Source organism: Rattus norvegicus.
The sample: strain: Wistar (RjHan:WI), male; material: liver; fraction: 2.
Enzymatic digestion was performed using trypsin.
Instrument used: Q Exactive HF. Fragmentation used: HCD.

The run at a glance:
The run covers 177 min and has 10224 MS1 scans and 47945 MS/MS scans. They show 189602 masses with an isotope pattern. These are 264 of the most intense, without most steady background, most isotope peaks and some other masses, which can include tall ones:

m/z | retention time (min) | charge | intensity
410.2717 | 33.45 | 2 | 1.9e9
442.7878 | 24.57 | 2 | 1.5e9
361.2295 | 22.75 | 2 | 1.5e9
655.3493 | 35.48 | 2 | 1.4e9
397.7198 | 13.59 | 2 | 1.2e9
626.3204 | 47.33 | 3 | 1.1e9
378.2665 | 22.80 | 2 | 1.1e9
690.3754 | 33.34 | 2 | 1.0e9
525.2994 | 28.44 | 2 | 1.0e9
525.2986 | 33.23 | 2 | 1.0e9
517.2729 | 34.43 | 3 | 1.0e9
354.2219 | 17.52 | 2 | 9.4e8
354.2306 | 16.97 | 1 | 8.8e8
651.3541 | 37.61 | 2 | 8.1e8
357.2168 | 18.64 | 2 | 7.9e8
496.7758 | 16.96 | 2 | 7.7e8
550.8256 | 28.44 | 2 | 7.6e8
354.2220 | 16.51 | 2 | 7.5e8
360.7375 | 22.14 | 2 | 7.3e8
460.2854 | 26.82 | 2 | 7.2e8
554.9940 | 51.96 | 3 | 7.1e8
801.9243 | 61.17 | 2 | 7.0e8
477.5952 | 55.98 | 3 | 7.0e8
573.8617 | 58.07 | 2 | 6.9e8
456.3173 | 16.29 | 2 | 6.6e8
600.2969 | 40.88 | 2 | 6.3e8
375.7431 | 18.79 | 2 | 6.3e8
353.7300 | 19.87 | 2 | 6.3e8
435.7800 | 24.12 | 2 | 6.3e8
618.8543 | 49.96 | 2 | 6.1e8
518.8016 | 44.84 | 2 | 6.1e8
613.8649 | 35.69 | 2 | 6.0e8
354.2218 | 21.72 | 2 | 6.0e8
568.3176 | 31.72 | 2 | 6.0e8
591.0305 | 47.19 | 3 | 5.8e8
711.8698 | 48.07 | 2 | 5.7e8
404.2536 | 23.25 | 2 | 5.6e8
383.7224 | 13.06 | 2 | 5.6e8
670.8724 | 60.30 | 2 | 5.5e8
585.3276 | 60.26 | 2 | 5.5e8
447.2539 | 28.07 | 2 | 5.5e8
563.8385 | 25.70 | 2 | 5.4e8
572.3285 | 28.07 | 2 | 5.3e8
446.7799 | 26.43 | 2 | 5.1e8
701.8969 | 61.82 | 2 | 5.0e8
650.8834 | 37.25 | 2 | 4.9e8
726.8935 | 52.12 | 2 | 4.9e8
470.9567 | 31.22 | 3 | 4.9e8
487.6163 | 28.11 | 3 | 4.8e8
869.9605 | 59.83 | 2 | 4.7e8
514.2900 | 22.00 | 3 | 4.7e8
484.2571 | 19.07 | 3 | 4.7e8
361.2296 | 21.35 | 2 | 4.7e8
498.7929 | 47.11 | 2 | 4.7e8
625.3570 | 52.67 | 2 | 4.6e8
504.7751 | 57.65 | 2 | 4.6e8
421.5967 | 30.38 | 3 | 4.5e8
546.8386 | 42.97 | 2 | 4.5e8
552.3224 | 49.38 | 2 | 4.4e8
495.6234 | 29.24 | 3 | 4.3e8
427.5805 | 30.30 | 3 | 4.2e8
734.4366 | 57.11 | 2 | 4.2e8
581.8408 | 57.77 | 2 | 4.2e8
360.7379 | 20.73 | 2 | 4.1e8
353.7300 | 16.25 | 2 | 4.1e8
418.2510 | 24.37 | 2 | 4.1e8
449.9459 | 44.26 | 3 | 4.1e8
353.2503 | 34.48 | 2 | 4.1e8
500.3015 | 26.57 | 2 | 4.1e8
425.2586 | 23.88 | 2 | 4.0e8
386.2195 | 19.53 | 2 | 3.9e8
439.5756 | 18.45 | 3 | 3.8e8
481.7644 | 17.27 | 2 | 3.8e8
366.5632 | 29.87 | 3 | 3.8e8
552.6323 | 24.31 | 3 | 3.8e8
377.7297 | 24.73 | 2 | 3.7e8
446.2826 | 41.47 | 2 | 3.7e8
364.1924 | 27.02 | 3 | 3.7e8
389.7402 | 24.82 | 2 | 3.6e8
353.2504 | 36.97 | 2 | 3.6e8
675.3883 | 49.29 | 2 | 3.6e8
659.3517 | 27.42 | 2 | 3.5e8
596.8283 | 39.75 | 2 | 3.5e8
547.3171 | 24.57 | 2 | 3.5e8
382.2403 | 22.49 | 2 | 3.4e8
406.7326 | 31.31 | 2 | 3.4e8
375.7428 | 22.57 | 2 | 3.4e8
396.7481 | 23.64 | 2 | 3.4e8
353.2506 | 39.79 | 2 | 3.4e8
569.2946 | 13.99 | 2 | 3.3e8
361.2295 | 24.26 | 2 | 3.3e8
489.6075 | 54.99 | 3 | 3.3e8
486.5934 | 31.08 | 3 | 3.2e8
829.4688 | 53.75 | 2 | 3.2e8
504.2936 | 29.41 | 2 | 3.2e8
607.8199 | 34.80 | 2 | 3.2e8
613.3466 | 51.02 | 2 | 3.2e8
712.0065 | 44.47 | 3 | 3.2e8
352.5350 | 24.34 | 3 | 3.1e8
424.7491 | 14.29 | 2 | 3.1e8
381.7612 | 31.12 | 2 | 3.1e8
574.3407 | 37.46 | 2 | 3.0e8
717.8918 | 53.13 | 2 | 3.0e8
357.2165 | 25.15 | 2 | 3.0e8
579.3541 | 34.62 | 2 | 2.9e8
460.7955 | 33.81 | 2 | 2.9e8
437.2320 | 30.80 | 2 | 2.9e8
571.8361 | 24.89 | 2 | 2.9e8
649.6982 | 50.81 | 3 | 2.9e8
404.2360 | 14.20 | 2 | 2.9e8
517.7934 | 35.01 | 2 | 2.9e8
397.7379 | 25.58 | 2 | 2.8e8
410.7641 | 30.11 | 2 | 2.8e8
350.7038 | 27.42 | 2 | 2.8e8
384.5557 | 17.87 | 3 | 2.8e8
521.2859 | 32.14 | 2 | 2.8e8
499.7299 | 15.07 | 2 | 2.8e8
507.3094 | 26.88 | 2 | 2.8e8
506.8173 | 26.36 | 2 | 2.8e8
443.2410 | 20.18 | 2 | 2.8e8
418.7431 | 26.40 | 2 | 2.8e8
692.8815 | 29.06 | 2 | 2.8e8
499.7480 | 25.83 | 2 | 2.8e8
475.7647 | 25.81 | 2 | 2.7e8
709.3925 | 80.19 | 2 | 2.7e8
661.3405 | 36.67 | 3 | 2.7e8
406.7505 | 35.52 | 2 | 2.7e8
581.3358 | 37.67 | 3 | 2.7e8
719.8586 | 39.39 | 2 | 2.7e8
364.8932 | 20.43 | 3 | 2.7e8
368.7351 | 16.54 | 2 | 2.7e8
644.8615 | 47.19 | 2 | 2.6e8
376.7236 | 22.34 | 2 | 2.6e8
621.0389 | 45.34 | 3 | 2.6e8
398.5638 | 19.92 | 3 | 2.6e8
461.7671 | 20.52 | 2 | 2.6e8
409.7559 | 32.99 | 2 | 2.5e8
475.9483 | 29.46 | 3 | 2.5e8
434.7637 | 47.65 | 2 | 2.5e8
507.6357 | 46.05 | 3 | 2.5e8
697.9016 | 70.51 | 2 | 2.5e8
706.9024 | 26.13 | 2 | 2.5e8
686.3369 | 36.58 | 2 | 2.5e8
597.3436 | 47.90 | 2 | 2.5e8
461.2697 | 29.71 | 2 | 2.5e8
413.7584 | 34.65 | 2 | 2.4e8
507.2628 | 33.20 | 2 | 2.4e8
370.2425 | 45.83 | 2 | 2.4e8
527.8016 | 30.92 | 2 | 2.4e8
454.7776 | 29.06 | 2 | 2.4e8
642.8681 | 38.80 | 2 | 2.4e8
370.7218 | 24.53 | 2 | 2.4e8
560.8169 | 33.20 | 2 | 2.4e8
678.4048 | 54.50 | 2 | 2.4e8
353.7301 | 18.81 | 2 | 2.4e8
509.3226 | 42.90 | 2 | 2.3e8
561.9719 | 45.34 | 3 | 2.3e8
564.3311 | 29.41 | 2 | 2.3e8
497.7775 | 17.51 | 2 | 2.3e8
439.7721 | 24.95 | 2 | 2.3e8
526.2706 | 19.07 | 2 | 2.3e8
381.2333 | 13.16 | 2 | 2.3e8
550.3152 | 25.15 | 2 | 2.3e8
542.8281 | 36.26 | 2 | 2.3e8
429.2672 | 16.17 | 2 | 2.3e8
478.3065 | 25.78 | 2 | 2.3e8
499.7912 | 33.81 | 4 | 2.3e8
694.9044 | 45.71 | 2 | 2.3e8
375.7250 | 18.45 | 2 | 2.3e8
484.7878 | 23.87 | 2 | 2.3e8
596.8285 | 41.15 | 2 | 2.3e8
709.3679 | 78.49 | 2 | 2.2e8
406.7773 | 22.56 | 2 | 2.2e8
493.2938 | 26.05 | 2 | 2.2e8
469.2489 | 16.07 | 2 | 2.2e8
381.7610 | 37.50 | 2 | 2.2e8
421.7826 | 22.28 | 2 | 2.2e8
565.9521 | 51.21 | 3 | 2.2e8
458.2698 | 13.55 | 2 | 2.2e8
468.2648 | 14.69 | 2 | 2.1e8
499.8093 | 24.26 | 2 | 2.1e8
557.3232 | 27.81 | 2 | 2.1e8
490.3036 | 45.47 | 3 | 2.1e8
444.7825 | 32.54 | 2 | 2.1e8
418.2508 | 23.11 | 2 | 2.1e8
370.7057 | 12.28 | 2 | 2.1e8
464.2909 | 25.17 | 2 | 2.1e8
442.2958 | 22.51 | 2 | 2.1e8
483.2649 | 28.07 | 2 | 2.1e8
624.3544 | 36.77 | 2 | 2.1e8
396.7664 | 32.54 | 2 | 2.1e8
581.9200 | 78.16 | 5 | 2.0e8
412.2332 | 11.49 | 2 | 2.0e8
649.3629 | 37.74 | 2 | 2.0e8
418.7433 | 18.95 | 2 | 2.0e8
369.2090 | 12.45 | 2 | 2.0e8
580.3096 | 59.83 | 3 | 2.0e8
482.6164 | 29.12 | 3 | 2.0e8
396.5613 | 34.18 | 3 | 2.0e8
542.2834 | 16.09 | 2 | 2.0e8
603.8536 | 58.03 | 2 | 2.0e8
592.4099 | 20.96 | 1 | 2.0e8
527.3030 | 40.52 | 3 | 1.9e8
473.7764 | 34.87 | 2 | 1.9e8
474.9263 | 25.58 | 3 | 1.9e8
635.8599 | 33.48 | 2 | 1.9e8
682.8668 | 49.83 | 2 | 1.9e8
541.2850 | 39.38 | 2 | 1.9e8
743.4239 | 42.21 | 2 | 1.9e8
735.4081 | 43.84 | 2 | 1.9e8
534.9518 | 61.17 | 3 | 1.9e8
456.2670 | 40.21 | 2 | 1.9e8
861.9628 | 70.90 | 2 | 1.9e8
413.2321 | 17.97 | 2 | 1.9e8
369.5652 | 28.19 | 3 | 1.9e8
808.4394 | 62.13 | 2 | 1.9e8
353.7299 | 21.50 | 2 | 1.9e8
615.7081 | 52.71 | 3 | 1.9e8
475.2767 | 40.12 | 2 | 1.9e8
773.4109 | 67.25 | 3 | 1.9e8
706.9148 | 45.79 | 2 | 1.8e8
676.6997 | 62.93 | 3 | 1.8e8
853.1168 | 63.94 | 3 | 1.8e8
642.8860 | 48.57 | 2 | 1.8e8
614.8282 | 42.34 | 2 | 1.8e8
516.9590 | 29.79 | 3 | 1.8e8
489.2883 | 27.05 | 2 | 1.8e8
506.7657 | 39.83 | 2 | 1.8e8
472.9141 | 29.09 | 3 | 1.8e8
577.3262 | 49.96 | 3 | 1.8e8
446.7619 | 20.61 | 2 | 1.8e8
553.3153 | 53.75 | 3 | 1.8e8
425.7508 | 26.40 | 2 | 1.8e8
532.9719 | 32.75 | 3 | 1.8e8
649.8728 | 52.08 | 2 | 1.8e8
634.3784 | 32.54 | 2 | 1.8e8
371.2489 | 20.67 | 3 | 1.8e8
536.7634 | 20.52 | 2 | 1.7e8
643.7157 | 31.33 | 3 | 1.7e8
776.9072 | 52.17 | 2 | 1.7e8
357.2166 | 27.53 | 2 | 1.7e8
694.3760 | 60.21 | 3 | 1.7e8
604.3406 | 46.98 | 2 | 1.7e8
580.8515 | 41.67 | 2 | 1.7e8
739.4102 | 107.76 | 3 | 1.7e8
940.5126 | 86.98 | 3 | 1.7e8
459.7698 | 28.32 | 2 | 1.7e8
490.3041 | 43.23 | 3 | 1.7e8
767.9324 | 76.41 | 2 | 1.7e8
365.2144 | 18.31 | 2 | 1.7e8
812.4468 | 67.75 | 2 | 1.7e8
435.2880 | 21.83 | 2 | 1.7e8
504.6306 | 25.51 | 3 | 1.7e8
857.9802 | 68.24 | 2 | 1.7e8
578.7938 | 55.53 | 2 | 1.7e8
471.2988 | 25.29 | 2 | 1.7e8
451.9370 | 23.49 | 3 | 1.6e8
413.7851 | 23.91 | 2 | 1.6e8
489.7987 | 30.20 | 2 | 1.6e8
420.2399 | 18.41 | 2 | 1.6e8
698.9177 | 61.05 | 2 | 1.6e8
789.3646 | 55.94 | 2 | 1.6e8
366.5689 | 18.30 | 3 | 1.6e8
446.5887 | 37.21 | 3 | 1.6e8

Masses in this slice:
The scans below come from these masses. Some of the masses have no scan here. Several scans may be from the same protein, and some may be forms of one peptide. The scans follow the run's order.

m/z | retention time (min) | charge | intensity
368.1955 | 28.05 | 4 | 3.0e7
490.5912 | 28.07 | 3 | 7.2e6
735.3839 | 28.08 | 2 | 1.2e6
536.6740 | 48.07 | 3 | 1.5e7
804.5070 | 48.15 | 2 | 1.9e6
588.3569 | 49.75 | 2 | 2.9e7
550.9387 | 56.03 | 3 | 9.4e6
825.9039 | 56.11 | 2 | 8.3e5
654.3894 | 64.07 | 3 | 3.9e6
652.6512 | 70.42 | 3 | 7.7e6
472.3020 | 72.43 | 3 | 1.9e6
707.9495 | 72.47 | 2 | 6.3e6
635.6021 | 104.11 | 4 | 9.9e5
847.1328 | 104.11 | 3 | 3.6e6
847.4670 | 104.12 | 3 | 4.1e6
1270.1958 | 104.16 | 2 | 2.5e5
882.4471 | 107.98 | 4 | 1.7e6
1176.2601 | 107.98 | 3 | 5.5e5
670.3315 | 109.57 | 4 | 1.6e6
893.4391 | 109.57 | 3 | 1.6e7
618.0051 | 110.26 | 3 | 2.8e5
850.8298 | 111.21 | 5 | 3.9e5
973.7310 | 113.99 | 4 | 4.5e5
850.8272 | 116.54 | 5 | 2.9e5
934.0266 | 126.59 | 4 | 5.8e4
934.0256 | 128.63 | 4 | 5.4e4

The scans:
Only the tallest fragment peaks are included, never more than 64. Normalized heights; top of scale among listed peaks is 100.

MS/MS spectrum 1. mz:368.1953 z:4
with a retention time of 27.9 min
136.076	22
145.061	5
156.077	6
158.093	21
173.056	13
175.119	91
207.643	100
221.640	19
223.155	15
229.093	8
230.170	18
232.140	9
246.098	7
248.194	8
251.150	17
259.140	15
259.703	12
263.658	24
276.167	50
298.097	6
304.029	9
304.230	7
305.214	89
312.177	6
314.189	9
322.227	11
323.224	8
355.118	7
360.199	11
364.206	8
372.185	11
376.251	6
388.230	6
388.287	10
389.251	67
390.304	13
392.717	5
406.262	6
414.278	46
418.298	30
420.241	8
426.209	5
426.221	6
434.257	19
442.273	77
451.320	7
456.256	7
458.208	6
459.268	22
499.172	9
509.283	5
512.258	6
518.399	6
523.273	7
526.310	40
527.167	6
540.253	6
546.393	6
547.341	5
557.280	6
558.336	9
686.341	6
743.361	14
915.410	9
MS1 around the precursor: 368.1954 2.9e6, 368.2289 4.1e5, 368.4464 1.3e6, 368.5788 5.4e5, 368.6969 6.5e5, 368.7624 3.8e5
Peak annotations: y1 175.119, y2 276.167, y3 389.251, y4 526.310, y4++ 263.658, y5 686.341, y6 743.361, y6++ 372.185, y8 915.410, y8++ 458.208, b1 442.273, b1++ 221.640, b4++ 364.206, b5++ 392.717, y1-NH3 158.093, y2-NH3 259.140, y4-NH3 509.283, a1 414.278, internal GD-CO 145.061, internal GD 173.056, internal HL-CO 223.155, internal HL 251.150, internal C(cam)H 298.097, internal GC(cam)H 355.118, intact tag 305.214
Leading candidate: (tmtpro)-HIGDGC(cam)HLTR
Assignment confidence: 0.99

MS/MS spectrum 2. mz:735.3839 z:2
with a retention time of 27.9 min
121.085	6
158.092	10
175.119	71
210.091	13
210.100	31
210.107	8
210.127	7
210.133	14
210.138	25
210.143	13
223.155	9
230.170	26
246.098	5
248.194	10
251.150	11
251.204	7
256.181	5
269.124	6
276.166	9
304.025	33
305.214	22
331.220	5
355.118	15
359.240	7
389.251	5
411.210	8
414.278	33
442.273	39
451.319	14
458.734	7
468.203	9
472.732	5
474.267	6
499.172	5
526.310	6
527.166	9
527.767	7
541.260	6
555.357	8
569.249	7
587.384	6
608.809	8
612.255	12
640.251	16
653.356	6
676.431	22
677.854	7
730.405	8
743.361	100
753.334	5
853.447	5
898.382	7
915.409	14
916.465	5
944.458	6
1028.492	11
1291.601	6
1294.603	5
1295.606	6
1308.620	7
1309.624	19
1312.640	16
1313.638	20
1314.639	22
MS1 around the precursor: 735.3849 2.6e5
Same neutral mass as scan 1, at another charge and at about the same time. Recurring here: that scan's b1, y1, y2, y3, y4, y6 and y8.
Peak annotations: y1 175.119, y2 276.166, y3 389.251, y4 526.310, y6 743.361, y8 915.409, y9 1028.492, b1 442.273, b2 555.357, b6 944.458, b6++ 472.732, b7++ 541.260, y1-NH3 158.092, y8-NH3 898.382, a1 414.278, a6 916.465, internal GC(cam)H 355.118, internal GC(cam)HL 468.203, intact tag 305.214
Leading candidate: (tmtpro)-HIGDGC(cam)HLTR
Assignment confidence: 0.99

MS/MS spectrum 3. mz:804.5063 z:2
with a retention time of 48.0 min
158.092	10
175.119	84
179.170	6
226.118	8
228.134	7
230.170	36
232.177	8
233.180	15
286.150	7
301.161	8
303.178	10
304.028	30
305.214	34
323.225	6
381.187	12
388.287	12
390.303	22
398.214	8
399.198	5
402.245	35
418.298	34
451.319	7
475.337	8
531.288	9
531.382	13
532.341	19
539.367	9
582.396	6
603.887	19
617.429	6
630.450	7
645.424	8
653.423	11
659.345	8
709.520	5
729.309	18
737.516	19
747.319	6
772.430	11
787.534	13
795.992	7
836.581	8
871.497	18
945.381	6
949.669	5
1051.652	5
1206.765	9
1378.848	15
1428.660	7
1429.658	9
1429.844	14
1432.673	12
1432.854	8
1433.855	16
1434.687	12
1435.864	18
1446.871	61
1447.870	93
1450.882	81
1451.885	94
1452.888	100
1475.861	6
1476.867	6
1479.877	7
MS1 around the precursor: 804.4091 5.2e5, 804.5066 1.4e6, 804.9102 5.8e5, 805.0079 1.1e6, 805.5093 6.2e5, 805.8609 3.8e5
Peak annotations: y1 175.119, y2 303.178, y3 402.245, y4 531.288, y5 659.345, y6 772.430, y7 871.497, b1 737.516, b2 836.581, b3 949.669, b4++ 539.367, b5 1206.765, b5++ 603.887, b6++ 653.423, y1-NH3 158.092, y2-NH3 286.150, a1 709.520, prec-NH3++ 795.992, intact tag 305.214
Leading candidate: (tmtpro)-K(tmtpro)VLQEVQR
Assignment confidence: 0.99

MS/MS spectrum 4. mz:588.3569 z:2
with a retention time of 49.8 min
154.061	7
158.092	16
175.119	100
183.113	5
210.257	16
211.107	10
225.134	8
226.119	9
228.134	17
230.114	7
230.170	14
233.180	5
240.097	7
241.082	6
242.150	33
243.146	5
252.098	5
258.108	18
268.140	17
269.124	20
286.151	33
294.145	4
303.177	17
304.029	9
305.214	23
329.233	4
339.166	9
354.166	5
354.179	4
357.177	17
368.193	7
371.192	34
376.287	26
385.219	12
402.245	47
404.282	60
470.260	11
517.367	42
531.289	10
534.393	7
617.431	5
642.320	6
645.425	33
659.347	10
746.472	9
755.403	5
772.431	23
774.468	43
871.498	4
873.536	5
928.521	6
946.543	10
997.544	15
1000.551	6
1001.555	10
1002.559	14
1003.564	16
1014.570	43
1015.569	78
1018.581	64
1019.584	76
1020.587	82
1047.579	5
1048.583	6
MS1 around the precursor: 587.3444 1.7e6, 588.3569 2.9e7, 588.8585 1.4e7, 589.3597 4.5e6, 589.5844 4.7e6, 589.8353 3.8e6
Against scan 3, the neutral mass is about 432.30 Da lighter. Shared peaks include that scan's y1, y2, y3, y4, y5 and y6. Moved by the same mass: that scan's b2 to 404.282 (b1 here), b3 to 517.367 (b2 here), b5 to 774.468 (b4 here).
Peak annotations: y1 175.119, y2 303.177, y3 402.245, y4 531.289, y5 659.347, y6 772.431, b1 404.282, b2 517.367, b3 645.425, b4 774.468, b5 873.536, y1-NH3 158.092, y2-NH3 286.151, y3-NH3 385.219, y5-NH3 642.320, y6-NH3 755.403, a1 376.287, a3 617.431, a4 746.472, internal QEV-H2O 339.166, internal QEV 357.177, internal LQE 371.192, internal LQEV 470.260, intact tag 305.214
Leading candidate: (tmtpro)-VLQEVQR
Assignment confidence: 0.99

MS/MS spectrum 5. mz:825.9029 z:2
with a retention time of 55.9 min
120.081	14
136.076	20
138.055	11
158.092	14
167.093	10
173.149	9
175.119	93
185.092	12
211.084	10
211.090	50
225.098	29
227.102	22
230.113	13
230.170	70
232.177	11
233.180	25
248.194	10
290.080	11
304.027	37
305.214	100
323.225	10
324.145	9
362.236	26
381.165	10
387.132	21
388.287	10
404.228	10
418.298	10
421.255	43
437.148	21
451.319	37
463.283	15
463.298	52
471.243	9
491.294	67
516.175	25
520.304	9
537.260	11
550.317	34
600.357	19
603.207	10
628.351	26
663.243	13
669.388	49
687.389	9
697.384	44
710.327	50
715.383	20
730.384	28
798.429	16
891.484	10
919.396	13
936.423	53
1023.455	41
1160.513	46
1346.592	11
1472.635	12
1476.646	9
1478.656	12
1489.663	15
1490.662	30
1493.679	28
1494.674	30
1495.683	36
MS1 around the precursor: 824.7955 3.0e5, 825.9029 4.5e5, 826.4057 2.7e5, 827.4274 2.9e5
Peak annotations: y1 175.119, y3 421.255, y5 710.327, y7 936.423, y8 1023.455, y9 1160.513, b1 491.294, b2 628.351, b3 715.383, b5++ 471.243, y1-NH3 158.092, y3-NH3 404.228, y7-NH3 919.396, a1 463.298, a2 600.357, a3 687.389, internal PEC(cam) 387.132, internal C(cam)EF 437.148, internal PEC(cam)E 516.175, internal PEC(cam)EF 663.243, immonium F 120.081, intact tag 305.214
Leading candidate: (tmtpro)-WHSPEC(cam)EFVR
Assignment confidence: 0.99

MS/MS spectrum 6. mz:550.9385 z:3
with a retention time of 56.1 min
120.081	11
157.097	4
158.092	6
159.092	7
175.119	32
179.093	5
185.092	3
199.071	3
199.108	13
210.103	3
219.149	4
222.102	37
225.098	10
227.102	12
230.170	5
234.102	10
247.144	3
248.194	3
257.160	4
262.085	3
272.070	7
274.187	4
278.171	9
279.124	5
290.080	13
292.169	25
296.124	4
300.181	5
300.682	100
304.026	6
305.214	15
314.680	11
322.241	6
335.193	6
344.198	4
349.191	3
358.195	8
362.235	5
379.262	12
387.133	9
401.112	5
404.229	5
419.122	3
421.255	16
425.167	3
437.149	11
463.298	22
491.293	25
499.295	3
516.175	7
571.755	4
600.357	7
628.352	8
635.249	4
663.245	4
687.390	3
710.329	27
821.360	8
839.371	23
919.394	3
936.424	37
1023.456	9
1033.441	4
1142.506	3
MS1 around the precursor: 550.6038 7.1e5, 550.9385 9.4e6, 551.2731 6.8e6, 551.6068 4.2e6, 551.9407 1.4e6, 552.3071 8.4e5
Same neutral mass as scan 5, at another charge and at about the same time. Recurring here: that scan's b1, b2, y1, y3, y5, y7 and y8.
Peak annotations: y1 175.119, y2 274.187, y3 421.255, y5 710.329, y6 839.371, y7 936.424, y8 1023.456, b1 491.293, b2 628.352, b2++ 314.680, b3++ 358.195, y1-NH3 158.092, y2-NH3 257.160, y3-NH3 404.229, y6-H2O 821.360, y7-NH3 919.394, y9-H2O 1142.506, y9-H2O++ 571.755, b3-H2O++ 349.191, a1 463.298, a2 600.357, a3 687.390, internal SP-CO 157.097, internal SP 185.092, internal PE-CO 199.108, internal FV-CO 219.149, internal HS 225.098, internal PE 227.102, internal FV 247.144, internal EC(cam)-CO 262.085, internal EC(cam)-H2O 272.070, internal EC(cam) 290.080, internal PEC(cam) 387.133, internal EC(cam)E-H2O 401.112, internal EC(cam)E 419.122, internal C(cam)EF 437.149, internal PEC(cam)E 516.175, internal PEC(cam)EF 663.245, immonium F 120.081, immonium W 159.092, intact tag 305.214
Leading candidate: (tmtpro)-WHSPEC(cam)EFVR
Assignment confidence: 0.99

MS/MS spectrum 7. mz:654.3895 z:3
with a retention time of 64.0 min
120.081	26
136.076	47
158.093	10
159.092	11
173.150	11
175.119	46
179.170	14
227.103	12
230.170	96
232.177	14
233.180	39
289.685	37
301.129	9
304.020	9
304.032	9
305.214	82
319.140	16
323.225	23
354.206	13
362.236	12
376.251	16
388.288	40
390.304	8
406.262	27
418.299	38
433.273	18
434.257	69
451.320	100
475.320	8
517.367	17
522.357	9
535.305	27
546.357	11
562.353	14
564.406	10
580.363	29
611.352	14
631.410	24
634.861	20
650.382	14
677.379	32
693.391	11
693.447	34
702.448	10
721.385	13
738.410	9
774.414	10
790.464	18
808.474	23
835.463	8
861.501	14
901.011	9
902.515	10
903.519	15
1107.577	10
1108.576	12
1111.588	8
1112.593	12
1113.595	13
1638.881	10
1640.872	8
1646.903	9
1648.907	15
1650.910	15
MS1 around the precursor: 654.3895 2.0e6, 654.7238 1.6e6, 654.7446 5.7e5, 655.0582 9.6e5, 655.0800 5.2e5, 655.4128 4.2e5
Peak annotations: y1 451.320, y2 580.363, y3 693.447, y4 808.474, b1 434.257, b2 535.305, b3 721.385, b5++ 634.861, y2-H2O 562.353, y4-H2O 790.464, a1 406.262, a3 693.391, internal TWK(tmtpro)D 835.463, immonium W 159.092, intact tag 305.214
Leading candidate: (tmtpro)-ETWK(tmtpro)DIEK(tmtpro)
Assignment confidence: 0.99

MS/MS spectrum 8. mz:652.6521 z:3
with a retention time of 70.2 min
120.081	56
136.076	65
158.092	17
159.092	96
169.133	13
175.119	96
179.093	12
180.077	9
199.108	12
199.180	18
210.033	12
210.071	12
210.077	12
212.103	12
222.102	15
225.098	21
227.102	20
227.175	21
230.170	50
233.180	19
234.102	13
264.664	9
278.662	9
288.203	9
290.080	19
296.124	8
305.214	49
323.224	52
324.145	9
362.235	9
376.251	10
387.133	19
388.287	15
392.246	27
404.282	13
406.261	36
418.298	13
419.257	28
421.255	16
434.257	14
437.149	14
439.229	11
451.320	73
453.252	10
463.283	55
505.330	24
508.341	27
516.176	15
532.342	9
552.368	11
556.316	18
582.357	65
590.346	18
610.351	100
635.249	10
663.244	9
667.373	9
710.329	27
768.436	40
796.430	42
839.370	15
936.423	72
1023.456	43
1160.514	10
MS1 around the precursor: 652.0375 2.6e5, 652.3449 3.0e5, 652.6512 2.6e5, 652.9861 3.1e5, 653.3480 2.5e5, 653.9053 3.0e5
Relative to scan 6, the neutral mass is about 305.14 Da heavier. The peaks in common include that scan's y1, y3, y5, y6, y7 and y8. Shifted by that mass: scan 6's b1 to 796.430 (b4 here).
Peak annotations: y1 175.119, y3 421.255, y5 710.329, y6 839.370, y7 936.423, y8 1023.456, y9 1160.514, b1 406.261, b2 463.283, b3 610.351, b4 796.430, y1-NH3 158.092, a3 582.357, a4 768.436, internal PE-CO 199.108, internal HS 225.098, internal PE 227.102, internal EC(cam) 290.080, internal WH 324.145, internal PEC(cam) 387.133, internal C(cam)EF 437.149, internal PEC(cam)E 516.176, internal PEC(cam)EF 663.244, immonium F 120.081, immonium W 159.092, intact tag 305.214
Leading candidate: (tmtpro)-TGFWHSPEC(cam)EFVR
Assignment confidence: 0.99

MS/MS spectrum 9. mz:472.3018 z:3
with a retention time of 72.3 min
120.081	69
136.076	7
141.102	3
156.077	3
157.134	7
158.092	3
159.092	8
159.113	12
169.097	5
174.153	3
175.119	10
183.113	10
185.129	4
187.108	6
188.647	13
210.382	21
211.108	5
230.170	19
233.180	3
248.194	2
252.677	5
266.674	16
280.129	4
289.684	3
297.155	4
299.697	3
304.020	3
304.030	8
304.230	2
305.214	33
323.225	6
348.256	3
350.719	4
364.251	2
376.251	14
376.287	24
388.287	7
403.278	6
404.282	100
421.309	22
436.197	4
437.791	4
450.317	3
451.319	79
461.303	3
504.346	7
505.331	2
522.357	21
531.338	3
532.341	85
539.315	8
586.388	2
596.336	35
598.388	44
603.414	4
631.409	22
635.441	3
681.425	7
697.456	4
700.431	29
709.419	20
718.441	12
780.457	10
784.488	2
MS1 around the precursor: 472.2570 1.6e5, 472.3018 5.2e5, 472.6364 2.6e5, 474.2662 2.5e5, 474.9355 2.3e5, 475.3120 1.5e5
Peak annotations: y1 451.319, y2 598.388, y2++ 299.697, y3 697.456, y4 784.488, b1 404.282, b2 532.341, b3 631.409, b4 718.441, b4-H2O 700.431, a1 376.287, a2 504.346, a3 603.414, internal VS-CO 159.113, internal VS-H2O 169.097, internal VS 187.108, immonium F 120.081, intact tag 305.214
Leading candidate: (tmtpro)-VQVSVFK(tmtpro)
Assignment confidence: 0.99

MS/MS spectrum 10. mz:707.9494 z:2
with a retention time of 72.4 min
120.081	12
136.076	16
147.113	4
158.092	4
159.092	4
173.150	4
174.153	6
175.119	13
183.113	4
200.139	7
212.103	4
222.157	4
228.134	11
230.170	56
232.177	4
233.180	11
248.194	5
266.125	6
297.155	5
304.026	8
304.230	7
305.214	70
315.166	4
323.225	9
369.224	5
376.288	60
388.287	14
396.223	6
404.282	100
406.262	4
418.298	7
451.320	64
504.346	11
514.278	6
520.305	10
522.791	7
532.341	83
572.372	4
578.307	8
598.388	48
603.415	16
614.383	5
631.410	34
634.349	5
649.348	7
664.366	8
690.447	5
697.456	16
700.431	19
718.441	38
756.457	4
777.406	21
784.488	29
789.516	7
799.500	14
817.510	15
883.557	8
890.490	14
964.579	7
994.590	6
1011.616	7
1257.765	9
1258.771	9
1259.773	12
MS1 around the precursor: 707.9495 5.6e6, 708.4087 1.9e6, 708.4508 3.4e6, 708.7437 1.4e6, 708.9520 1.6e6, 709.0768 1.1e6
The same neutral mass as scan 9, at another charge and at about the same time. Shared peaks include scan 9's b1, b2, b3, b4, y1, y2, y3 and y4.
Peak annotations: y1 451.320, y2 598.388, y3 697.456, y4 784.488, y5 883.557, y6 1011.616, b1 404.282, b2 532.341, b3 631.410, b4 718.441, b5 817.510, b6 964.579, y6-NH3 994.590, b3-NH3 614.383, b4-H2O 700.431, b5-H2O 799.500, a1 376.288, a2 504.346, a3 603.415, a4 690.447, a5 789.516, internal QV-CO 200.139, internal QV 228.134, internal QVS-H2O 297.155, internal QVS 315.166, immonium F 120.081, intact tag 305.214
Leading candidate: (tmtpro)-VQVSVFK(tmtpro)
Assignment confidence: 0.99

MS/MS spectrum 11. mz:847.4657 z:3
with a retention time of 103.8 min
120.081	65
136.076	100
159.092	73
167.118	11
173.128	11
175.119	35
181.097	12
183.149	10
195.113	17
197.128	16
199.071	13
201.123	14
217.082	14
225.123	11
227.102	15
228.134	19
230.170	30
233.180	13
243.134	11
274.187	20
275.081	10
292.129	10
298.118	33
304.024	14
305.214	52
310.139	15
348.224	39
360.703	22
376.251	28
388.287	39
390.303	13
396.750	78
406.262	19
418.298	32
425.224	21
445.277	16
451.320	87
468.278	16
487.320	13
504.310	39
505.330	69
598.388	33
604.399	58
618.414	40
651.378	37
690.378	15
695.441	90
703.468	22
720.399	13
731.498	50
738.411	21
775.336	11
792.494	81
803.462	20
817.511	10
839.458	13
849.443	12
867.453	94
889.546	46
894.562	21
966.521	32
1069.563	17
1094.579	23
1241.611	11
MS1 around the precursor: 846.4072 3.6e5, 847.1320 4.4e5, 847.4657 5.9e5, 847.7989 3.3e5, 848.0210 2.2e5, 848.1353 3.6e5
Peak annotations: y1 451.320, y2 598.388, y3 695.441, y3++ 348.224, y4 792.494, y4++ 396.750, y5 889.546, y5++ 445.277, b1 376.251, b2 504.310, b3 651.378, b4 738.411, b5 867.453, b6 966.521, b7 1094.579, b4-H2O 720.399, b5-H2O 849.443, a5 839.458, internal PP-CO 167.118, internal PP 195.113, internal SE-H2O 199.071, internal SE 217.082, internal LE-H2O 225.123, internal VQ 228.134, internal LE 243.134, immonium F 120.081, immonium W 159.092, intact tag 305.214
Leading candidate: (tmtpro)-AQFSEVQLEWQPPPFK(tmtpro) via the M+1 peak
Assignment confidence: 0.98

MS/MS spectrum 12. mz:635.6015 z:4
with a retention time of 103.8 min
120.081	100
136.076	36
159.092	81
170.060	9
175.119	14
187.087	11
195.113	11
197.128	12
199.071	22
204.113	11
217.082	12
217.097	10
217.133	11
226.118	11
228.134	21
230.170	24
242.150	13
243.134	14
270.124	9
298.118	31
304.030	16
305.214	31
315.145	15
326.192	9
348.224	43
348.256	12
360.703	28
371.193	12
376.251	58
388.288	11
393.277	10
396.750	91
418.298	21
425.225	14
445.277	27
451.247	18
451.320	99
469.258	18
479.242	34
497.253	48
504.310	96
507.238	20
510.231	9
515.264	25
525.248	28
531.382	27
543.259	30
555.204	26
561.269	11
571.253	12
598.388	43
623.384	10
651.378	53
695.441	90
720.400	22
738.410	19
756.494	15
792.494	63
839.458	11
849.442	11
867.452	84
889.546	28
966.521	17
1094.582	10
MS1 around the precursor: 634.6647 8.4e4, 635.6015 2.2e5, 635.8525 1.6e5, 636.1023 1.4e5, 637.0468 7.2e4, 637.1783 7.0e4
Peak annotations: y1 451.320, y2 598.388, y3 695.441, y3++ 348.224, y4 792.494, y4++ 396.750, y5 889.546, y5++ 445.277, b1 376.251, b2 504.310, b3 651.378, b4 738.410, b5 867.452, b6 966.521, b7 1094.582, b4-H2O 720.400, b5-H2O 849.442, a1 348.256, a3 623.384, a5 839.458, internal PP 195.113, internal SE-H2O 199.071, internal SE 217.082, internal QP 226.118, internal VQ 228.134, internal QL 242.150, internal LE 243.134, internal WQ 315.145, internal QLE 371.193, immonium F 120.081, immonium W 159.092, intact tag 305.214
Leading candidate: (tmtpro)-AQFSEVQLEWQPPPFK(tmtpro)
Assignment confidence: 0.99

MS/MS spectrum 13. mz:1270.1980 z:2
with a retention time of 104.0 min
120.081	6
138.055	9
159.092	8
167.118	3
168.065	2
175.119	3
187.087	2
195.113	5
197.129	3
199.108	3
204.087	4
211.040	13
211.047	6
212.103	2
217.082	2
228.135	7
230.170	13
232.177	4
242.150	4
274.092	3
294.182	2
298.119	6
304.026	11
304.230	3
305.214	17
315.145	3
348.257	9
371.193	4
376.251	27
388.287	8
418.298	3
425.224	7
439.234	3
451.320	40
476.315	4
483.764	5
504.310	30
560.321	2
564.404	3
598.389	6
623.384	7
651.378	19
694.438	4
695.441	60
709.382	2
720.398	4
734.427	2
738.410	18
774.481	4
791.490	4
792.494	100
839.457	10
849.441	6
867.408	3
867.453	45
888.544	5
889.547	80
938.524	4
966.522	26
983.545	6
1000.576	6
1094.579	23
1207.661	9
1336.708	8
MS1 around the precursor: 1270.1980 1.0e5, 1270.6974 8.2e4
The same neutral mass as scan 12, at another charge and at about the same time. The peaks in common include that scan's b5, b6, b7, y1, y2, y3, y4 and y5.
Peak annotations: y1 451.320, y2 598.389, y3 695.441, y4 792.494, y5 889.547, b1 376.251, b2 504.310, b3 651.378, b4 738.410, b5 867.453, b6 966.522, b7 1094.579, b8 1207.661, b9 1336.708, y4-H2O 774.481, y6-NH3 1000.576, b4-H2O 720.398, b5-H2O 849.441, a1 348.257, a2 476.315, a3 623.384, a5 839.457, a6 938.524, internal PP-CO 167.118, internal PP 195.113, internal SE 217.082, internal VQ 228.135, internal QL 242.150, internal WQ 315.145, internal QLE 371.193, internal PPPF 439.234, immonium F 120.081, immonium W 159.092, intact tag 305.214
Leading candidate: (tmtpro)-AQFSEVQLEWQPPPFK(tmtpro)
Assignment confidence: 0.99

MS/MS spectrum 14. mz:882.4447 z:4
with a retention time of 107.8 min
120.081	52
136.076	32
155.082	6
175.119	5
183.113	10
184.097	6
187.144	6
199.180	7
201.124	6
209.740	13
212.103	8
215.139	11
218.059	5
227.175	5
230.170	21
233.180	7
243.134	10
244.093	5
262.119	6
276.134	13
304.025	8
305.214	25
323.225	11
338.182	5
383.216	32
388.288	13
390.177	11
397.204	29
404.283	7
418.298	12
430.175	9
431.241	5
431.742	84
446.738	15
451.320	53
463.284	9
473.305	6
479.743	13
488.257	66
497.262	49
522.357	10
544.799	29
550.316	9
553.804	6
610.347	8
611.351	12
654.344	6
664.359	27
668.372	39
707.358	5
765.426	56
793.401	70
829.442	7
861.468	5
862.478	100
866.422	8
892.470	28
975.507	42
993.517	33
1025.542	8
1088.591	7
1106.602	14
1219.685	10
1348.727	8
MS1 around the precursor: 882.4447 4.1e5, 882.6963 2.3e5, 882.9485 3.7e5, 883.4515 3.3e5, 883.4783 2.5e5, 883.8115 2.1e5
Peak annotations: y1 451.320, y2 611.351, y3 668.372, y4 765.426, y4++ 383.216, y5 862.478, y5++ 431.742, y6 1025.542, b2 463.284, b3 550.316, b4 664.359, b5 793.401, b6 892.470, b7 993.517, b8 1106.602, b9 1219.685, b10 1348.727, b7-H2O 975.507, b8-H2O 1088.591, internal PG 155.082, internal VT-H2O 183.113, internal TL-CO 187.144, internal LL-CO 199.180, internal VT 201.124, internal TL 215.139, internal GC(cam) 218.059, internal LL 227.175, internal LE 243.134, internal NE 244.093, internal NF 262.119, internal FQ 276.134, internal NFQ 390.177, immonium F 120.081, immonium Y 136.076, intact tag 305.214
Leading candidate: (tmtpro)-GTSNEVTLLELGC(cam)GTGANFQFYPPGC(cam)K(tmtpro) via the M+1 peak
Assignment confidence: 0.45
Could also be: (tmtpro)-GTSNEVTLLELGC(cam)GTGAN(deam)FQFYPPGC(cam)K(tmtpro), 0.40; (tmtpro)-GTSNEVTLLELGC(cam)GTGANFQ(deam)FYPPGC(cam)K(tmtpro), 0.10

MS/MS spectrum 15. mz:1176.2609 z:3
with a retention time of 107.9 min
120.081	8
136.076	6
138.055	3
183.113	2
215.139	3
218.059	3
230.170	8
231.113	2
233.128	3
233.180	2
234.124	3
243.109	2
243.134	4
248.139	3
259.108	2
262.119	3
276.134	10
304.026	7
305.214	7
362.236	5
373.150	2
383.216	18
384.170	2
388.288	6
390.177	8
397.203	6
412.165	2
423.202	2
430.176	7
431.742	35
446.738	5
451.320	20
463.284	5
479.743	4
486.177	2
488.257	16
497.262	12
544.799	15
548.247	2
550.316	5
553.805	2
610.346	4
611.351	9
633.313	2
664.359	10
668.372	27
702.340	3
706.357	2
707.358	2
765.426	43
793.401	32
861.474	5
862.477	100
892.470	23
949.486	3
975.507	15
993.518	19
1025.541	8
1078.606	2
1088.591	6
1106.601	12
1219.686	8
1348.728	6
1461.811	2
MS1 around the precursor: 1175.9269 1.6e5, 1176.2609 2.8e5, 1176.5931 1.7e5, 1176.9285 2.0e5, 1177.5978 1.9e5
Peak annotations: y1 451.320, y2 611.351, y3 668.372, y4 765.426, y4++ 383.216, y5 862.477, y5++ 431.742, y6 1025.541, b1 362.236, b2 463.284, b3 550.316, b4 664.359, b5 793.401, b6 892.470, b7 993.518, b8 1106.601, b9 1219.686, b10 1348.728, b11 1461.811, b7-H2O 975.507, b8-H2O 1088.591, a8 1078.606, internal TL 215.139, internal GC(cam) 218.059, internal NF-CO 234.124, internal GAN 243.109, internal LE 243.134, internal FQ-CO 248.139, internal NF 262.119, internal FQ 276.134, internal NFQ 390.177, internal PPGC(cam) 412.165, internal FQF 423.202, immonium F 120.081, immonium Y 136.076, intact tag 305.214
Leading candidate: (tmtpro)-GTSNEVTLLELGC(cam)GTGANFQFYPPGC(cam)K(tmtpro) via the M+1 peak
Assignment confidence: 0.98

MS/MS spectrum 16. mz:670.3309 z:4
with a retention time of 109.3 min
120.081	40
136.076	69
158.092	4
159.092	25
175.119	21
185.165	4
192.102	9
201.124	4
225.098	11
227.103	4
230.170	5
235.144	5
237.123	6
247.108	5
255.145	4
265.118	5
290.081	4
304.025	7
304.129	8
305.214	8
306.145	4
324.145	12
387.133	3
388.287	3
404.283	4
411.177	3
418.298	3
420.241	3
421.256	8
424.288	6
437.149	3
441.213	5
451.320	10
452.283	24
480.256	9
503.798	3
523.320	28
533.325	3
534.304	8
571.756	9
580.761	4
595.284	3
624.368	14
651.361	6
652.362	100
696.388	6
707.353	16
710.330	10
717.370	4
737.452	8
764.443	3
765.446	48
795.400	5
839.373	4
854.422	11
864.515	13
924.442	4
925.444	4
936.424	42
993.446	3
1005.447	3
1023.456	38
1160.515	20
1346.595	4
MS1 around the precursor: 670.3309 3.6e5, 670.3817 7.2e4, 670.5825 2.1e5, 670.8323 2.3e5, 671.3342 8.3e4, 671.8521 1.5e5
Compared with scan 8, this peptide measures about 722.36 Da heavier. Recurring here: that scan's y1, y3, y5, y6, y7, y8 and y9.
Peak annotations: y1 175.119, y3 421.256, y5 710.330, y6 839.373, y7 936.424, y8 1023.456, y9 1160.515, y9++ 580.761, y10 1346.595, b1 452.283, b2 523.320, b3 652.362, b4 765.446, b5 864.515, y1-NH3 158.092, y8-H2O 1005.447, y9-H2O++ 571.756, a1 424.288, a3 624.368, a4 737.452, internal HS 225.098, internal PE 227.103, internal YT-CO 237.123, internal YT-H2O 247.108, internal YT 265.118, internal EC(cam) 290.081, internal TGF 306.145, internal WH 324.145, internal PEC(cam) 387.133, internal WHS 411.177, internal C(cam)EF 437.149, immonium F 120.081, immonium Y 136.076, immonium W 159.092, intact tag 305.214
Leading candidate: (tmtpro)-FAELVYTGFWHSPEC(cam)EFVR
Assignment confidence: 0.99

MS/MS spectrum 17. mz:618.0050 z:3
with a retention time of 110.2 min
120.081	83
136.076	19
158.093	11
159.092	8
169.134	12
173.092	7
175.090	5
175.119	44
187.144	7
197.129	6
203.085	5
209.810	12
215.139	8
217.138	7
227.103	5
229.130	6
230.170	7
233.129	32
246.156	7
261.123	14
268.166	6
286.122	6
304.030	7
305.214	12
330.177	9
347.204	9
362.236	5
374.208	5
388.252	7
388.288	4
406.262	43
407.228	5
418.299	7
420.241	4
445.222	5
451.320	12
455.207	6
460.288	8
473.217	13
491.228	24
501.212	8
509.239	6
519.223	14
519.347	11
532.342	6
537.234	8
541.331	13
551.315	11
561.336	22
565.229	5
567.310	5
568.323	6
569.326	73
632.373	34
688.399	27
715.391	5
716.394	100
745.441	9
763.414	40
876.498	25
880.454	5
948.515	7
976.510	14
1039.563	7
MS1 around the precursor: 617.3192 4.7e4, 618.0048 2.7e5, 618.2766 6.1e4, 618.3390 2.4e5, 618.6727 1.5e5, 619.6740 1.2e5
Peak annotations: y1 175.119, y2 246.156, y3 347.204, y4 460.288, y5 561.336, y6 632.373, y7 763.414, y8 876.498, y9 1039.563, b1 406.262, b2 569.326, b3 716.394, b5 976.510, y1-NH3 158.093, y2-NH3 229.130, y3-NH3 330.177, b2-H2O 551.315, a2 541.331, a3 688.399, a5 948.515, internal AT 173.092, internal MA-CO 175.090, internal TL-CO 187.144, internal TL-H2O 197.129, internal MA 203.085, internal TL 215.139, internal PY-CO 233.129, internal PY 261.123, internal PYL 374.208, immonium F 120.081, immonium Y 136.076, intact tag 305.214
Leading candidate: (tmtpro)-TYFPYLMATLTAR
Assignment confidence: 0.99

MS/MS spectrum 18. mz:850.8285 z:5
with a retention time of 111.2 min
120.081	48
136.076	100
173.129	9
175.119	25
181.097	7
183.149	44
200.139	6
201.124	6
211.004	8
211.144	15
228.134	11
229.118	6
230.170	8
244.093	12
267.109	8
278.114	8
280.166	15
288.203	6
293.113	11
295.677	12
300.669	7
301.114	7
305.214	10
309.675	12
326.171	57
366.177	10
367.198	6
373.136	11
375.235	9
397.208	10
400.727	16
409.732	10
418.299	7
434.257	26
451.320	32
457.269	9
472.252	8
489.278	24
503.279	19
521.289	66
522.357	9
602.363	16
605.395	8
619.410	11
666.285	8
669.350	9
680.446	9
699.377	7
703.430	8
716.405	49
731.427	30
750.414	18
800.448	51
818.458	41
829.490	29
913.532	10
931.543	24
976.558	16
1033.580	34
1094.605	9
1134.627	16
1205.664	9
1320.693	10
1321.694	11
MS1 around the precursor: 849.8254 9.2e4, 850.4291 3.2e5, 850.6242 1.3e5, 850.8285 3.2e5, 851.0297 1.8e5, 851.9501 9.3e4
Peak annotations: y1 175.119, y2 288.203, y3 375.235, y4 489.278, y5 602.363, y6 716.405, y7 829.490, y8 976.558, y9 1033.580, y10 1134.627, y11 1205.664, y12 1320.693, b1 434.257, b2 521.289, b4 731.427, b5 818.458, b6 931.543, b7 1094.605, y4-NH3 472.252, y6-NH3 699.377, b2-H2O 503.279, b5-H2O 800.448, b6-H2O 913.532, a4 703.430, internal LS-CO 173.129, internal PL-CO 183.149, internal VQ-CO 200.139, internal LS 201.124, internal PL 211.144, internal VQ 228.134, internal ID 229.118, internal NE 244.093, internal YN 278.114, internal YE 293.113, internal QGD 301.114, internal PID 326.171, internal NEE 373.136, internal PIDA 397.208, immonium F 120.081, immonium Y 136.076, intact tag 305.214, y12 iso1 1321.694
Leading candidate: (tmtpro)-ESPLSLYNEELVSM(ox)NVQGDYEPIDATGFININSLR via the M+2 peak
Assignment confidence: 0.95

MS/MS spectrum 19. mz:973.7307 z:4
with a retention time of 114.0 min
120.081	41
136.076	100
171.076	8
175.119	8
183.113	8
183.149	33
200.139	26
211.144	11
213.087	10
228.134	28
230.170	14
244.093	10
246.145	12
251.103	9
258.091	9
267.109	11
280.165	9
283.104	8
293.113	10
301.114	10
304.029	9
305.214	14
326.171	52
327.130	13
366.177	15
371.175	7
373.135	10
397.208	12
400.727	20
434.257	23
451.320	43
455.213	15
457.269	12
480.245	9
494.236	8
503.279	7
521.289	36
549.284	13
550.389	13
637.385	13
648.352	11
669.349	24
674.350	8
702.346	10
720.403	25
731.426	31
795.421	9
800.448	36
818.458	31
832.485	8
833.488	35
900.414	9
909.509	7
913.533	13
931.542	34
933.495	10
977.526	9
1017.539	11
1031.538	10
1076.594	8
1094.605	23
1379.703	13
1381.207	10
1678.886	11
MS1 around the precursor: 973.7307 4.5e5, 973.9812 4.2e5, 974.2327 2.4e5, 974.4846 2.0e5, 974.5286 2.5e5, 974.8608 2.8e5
Peak annotations: y2 246.145, b1 434.257, b2 521.289, b4 731.426, b5 818.458, b6 931.542, b7 1094.605, b12 1678.886, y2-H2O 228.134, b2-H2O 503.279, b5-H2O 800.448, b6-H2O 913.533, b7-H2O 1076.594, internal QGD 301.114, internal PID 326.171, internal NEE 373.135, internal PIDA 397.208, internal EPID 455.213, immonium F 120.081, immonium Y 136.076, intact tag 305.214
Leading candidate: (tmtpro)-ESPLSLYNEELVSM(ox)NVQGDYEPIDATGFININ
Assignment confidence: 0.90

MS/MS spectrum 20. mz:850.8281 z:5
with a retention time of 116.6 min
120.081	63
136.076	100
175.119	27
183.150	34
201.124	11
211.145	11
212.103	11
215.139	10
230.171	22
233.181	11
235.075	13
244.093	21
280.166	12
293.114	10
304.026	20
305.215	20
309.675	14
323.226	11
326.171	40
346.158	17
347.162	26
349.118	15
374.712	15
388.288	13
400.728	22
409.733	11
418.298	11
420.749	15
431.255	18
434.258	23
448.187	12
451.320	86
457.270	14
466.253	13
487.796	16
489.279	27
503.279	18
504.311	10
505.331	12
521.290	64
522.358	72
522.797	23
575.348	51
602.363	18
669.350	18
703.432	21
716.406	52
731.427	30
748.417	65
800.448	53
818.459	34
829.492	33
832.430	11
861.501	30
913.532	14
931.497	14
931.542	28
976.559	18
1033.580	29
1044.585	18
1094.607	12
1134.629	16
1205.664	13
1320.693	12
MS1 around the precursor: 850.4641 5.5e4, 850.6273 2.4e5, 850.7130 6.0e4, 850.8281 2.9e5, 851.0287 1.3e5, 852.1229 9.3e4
Peak annotations: y1 175.119, y4 489.279, y5 602.363, y6 716.406, y7 829.492, y8 976.559, y9 1033.580, y10 1134.629, y11 1205.664, y12 1320.693, b1 434.258, b2 521.290, b4 731.427, b5 818.459, b6 931.542, b7 1094.607, b2-H2O 503.279, b5-H2O 800.448, b6-H2O 913.532, a4 703.432, internal PL-CO 183.150, internal LS 201.124, internal PL 211.145, internal SM(ox) 235.075, internal NE 244.093, internal YE 293.114, internal PID 326.171, internal SM(ox)N 349.118, internal VSM(ox)N 448.187, immonium F 120.081, immonium Y 136.076, intact tag 305.215
Leading candidate: (tmtpro)-ESPLSLYNEELVSM(ox)NVQGDYEPIDATGFININSLR via the M+2 peak
Assignment confidence: 0.90

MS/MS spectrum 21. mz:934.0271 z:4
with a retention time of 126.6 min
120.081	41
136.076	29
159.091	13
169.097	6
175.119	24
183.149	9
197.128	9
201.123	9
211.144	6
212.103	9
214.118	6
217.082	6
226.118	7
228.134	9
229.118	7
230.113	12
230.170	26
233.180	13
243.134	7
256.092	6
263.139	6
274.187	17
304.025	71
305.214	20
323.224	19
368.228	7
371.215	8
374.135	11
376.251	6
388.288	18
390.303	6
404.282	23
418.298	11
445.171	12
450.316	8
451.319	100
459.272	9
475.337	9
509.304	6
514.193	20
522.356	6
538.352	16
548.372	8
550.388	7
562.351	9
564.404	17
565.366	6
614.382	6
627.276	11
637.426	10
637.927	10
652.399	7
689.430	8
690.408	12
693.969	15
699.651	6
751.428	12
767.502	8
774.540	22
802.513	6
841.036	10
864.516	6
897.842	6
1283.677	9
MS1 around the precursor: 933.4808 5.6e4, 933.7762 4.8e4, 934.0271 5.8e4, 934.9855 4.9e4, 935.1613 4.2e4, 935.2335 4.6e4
Peak annotations: y1 175.119, y11 1283.677, b1 404.282, b3++ 475.337, b7++ 637.426, b8++ 693.969, b9++ 767.502, b10++ 841.036, immonium F 120.081, immonium W 159.091, intact tag 305.214, b7++ iso1 637.927
Leading candidate: (tmtpro)-VLK(tmtpro)PGGLLFFWEHVSEPQGSQALLWQR via the M+2 peak
Assignment confidence: 0.85

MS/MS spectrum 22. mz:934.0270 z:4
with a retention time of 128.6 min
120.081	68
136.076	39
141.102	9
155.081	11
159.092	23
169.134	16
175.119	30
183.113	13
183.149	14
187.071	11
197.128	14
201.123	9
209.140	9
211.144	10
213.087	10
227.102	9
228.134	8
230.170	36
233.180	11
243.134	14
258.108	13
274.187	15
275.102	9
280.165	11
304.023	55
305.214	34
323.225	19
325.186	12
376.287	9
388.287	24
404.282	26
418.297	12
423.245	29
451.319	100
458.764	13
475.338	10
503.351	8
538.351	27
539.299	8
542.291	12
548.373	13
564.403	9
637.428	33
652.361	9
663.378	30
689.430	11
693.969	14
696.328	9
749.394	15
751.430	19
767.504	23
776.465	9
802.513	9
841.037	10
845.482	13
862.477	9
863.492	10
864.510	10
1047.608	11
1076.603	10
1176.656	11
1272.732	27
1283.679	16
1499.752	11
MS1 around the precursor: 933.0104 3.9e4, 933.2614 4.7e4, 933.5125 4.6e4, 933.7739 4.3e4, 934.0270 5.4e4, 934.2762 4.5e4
Peak annotations: y1 175.119, y11 1283.679, y13 1499.752, b1 404.282, b3++ 475.338, b7++ 637.428, b8++ 693.969, b9++ 767.504, b10++ 841.037, a1 376.287, internal GGL 228.134, internal PGGL 325.186, immonium F 120.081, immonium W 159.092, intact tag 305.214
Leading candidate: (tmtpro)-VLK(tmtpro)PGGLLFFWEHVSEPQGSQALLWQR via the M+2 peak
Assignment confidence: 0.90

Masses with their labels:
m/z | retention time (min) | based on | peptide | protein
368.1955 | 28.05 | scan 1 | (tmtpro)-HIGDGC(cam)HLTR | Tmt1b
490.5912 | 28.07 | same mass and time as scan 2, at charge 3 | (tmtpro)-HIGDGC(cam)HLTR | Tmt1b
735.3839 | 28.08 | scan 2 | (tmtpro)-HIGDGC(cam)HLTR | Tmt1b
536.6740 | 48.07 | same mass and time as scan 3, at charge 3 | (tmtpro)-K(tmtpro)VLQEVQR | Tmt1b
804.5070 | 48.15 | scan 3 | (tmtpro)-K(tmtpro)VLQEVQR | Tmt1b
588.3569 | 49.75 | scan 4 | (tmtpro)-VLQEVQR | Tmt1b
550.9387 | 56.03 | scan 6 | (tmtpro)-WHSPEC(cam)EFVR | Ass1
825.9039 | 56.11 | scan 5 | (tmtpro)-WHSPEC(cam)EFVR | Ass1
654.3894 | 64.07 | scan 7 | (tmtpro)-ETWK(tmtpro)DIEK(tmtpro) | Tmt1b
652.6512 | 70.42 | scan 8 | (tmtpro)-TGFWHSPEC(cam)EFVR | Ass1
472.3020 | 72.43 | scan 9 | (tmtpro)-VQVSVFK(tmtpro) | Ass1
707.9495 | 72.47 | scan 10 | (tmtpro)-VQVSVFK(tmtpro) | Ass1
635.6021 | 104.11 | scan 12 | (tmtpro)-AQFSEVQLEWQPPPFK(tmtpro) | Tmt1b
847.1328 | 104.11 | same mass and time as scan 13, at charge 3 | (tmtpro)-AQFSEVQLEWQPPPFK(tmtpro) | Tmt1b
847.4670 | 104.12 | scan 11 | (tmtpro)-AQFSEVQLEWQPPPFK(tmtpro) via the M+1 peak | Tmt1b
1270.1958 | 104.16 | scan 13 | (tmtpro)-AQFSEVQLEWQPPPFK(tmtpro) | Tmt1b
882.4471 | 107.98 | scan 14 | (tmtpro)-GTSNEVTLLELGC(cam)GTGANFQFYPPGC(cam)K(tmtpro) via the M+1 peak (uncertain) | Tmt1b
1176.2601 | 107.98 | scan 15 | (tmtpro)-GTSNEVTLLELGC(cam)GTGANFQFYPPGC(cam)K(tmtpro) via the M+1 peak | Tmt1b
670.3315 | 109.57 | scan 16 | (tmtpro)-FAELVYTGFWHSPEC(cam)EFVR | Ass1
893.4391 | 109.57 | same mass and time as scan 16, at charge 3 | (tmtpro)-FAELVYTGFWHSPEC(cam)EFVR | Ass1
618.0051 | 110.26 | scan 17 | (tmtpro)-TYFPYLMATLTAR | Tmt1b
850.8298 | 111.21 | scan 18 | (tmtpro)-ESPLSLYNEELVSM(ox)NVQGDYEPIDATGFININSLR via the M+2 peak | Ass1
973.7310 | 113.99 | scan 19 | (tmtpro)-ESPLSLYNEELVSM(ox)NVQGDYEPIDATGFININ | Ass1
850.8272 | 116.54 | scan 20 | (tmtpro)-ESPLSLYNEELVSM(ox)NVQGDYEPIDATGFININSLR via the M+2 peak | Ass1
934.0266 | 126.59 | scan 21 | (tmtpro)-VLK(tmtpro)PGGLLFFWEHVSEPQGSQALLWQR via the M+2 peak | Tmt1b
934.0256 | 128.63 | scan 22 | (tmtpro)-VLK(tmtpro)PGGLLFFWEHVSEPQGSQALLWQR via the M+2 peak | Tmt1b

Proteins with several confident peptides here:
- Scans 1, 2, 3, 4, 7, 11, 12, 13, 14, 15, 17, 21 and 22: 8 peptides of Thiol S-methyltransferase TMT1B (Tmt1b, Q562C4). These scans cover residues 34-46, 67-93, 155-189 and 197-230 of its 244 residues.
- Scans 5, 6, 8, 9, 10, 16, 18, 19 and 20: 6 peptides of Argininosuccinate synthase (Ass1, P09034). These scans cover residues 317-335, 349-355 and 364-398 of its 412 residues.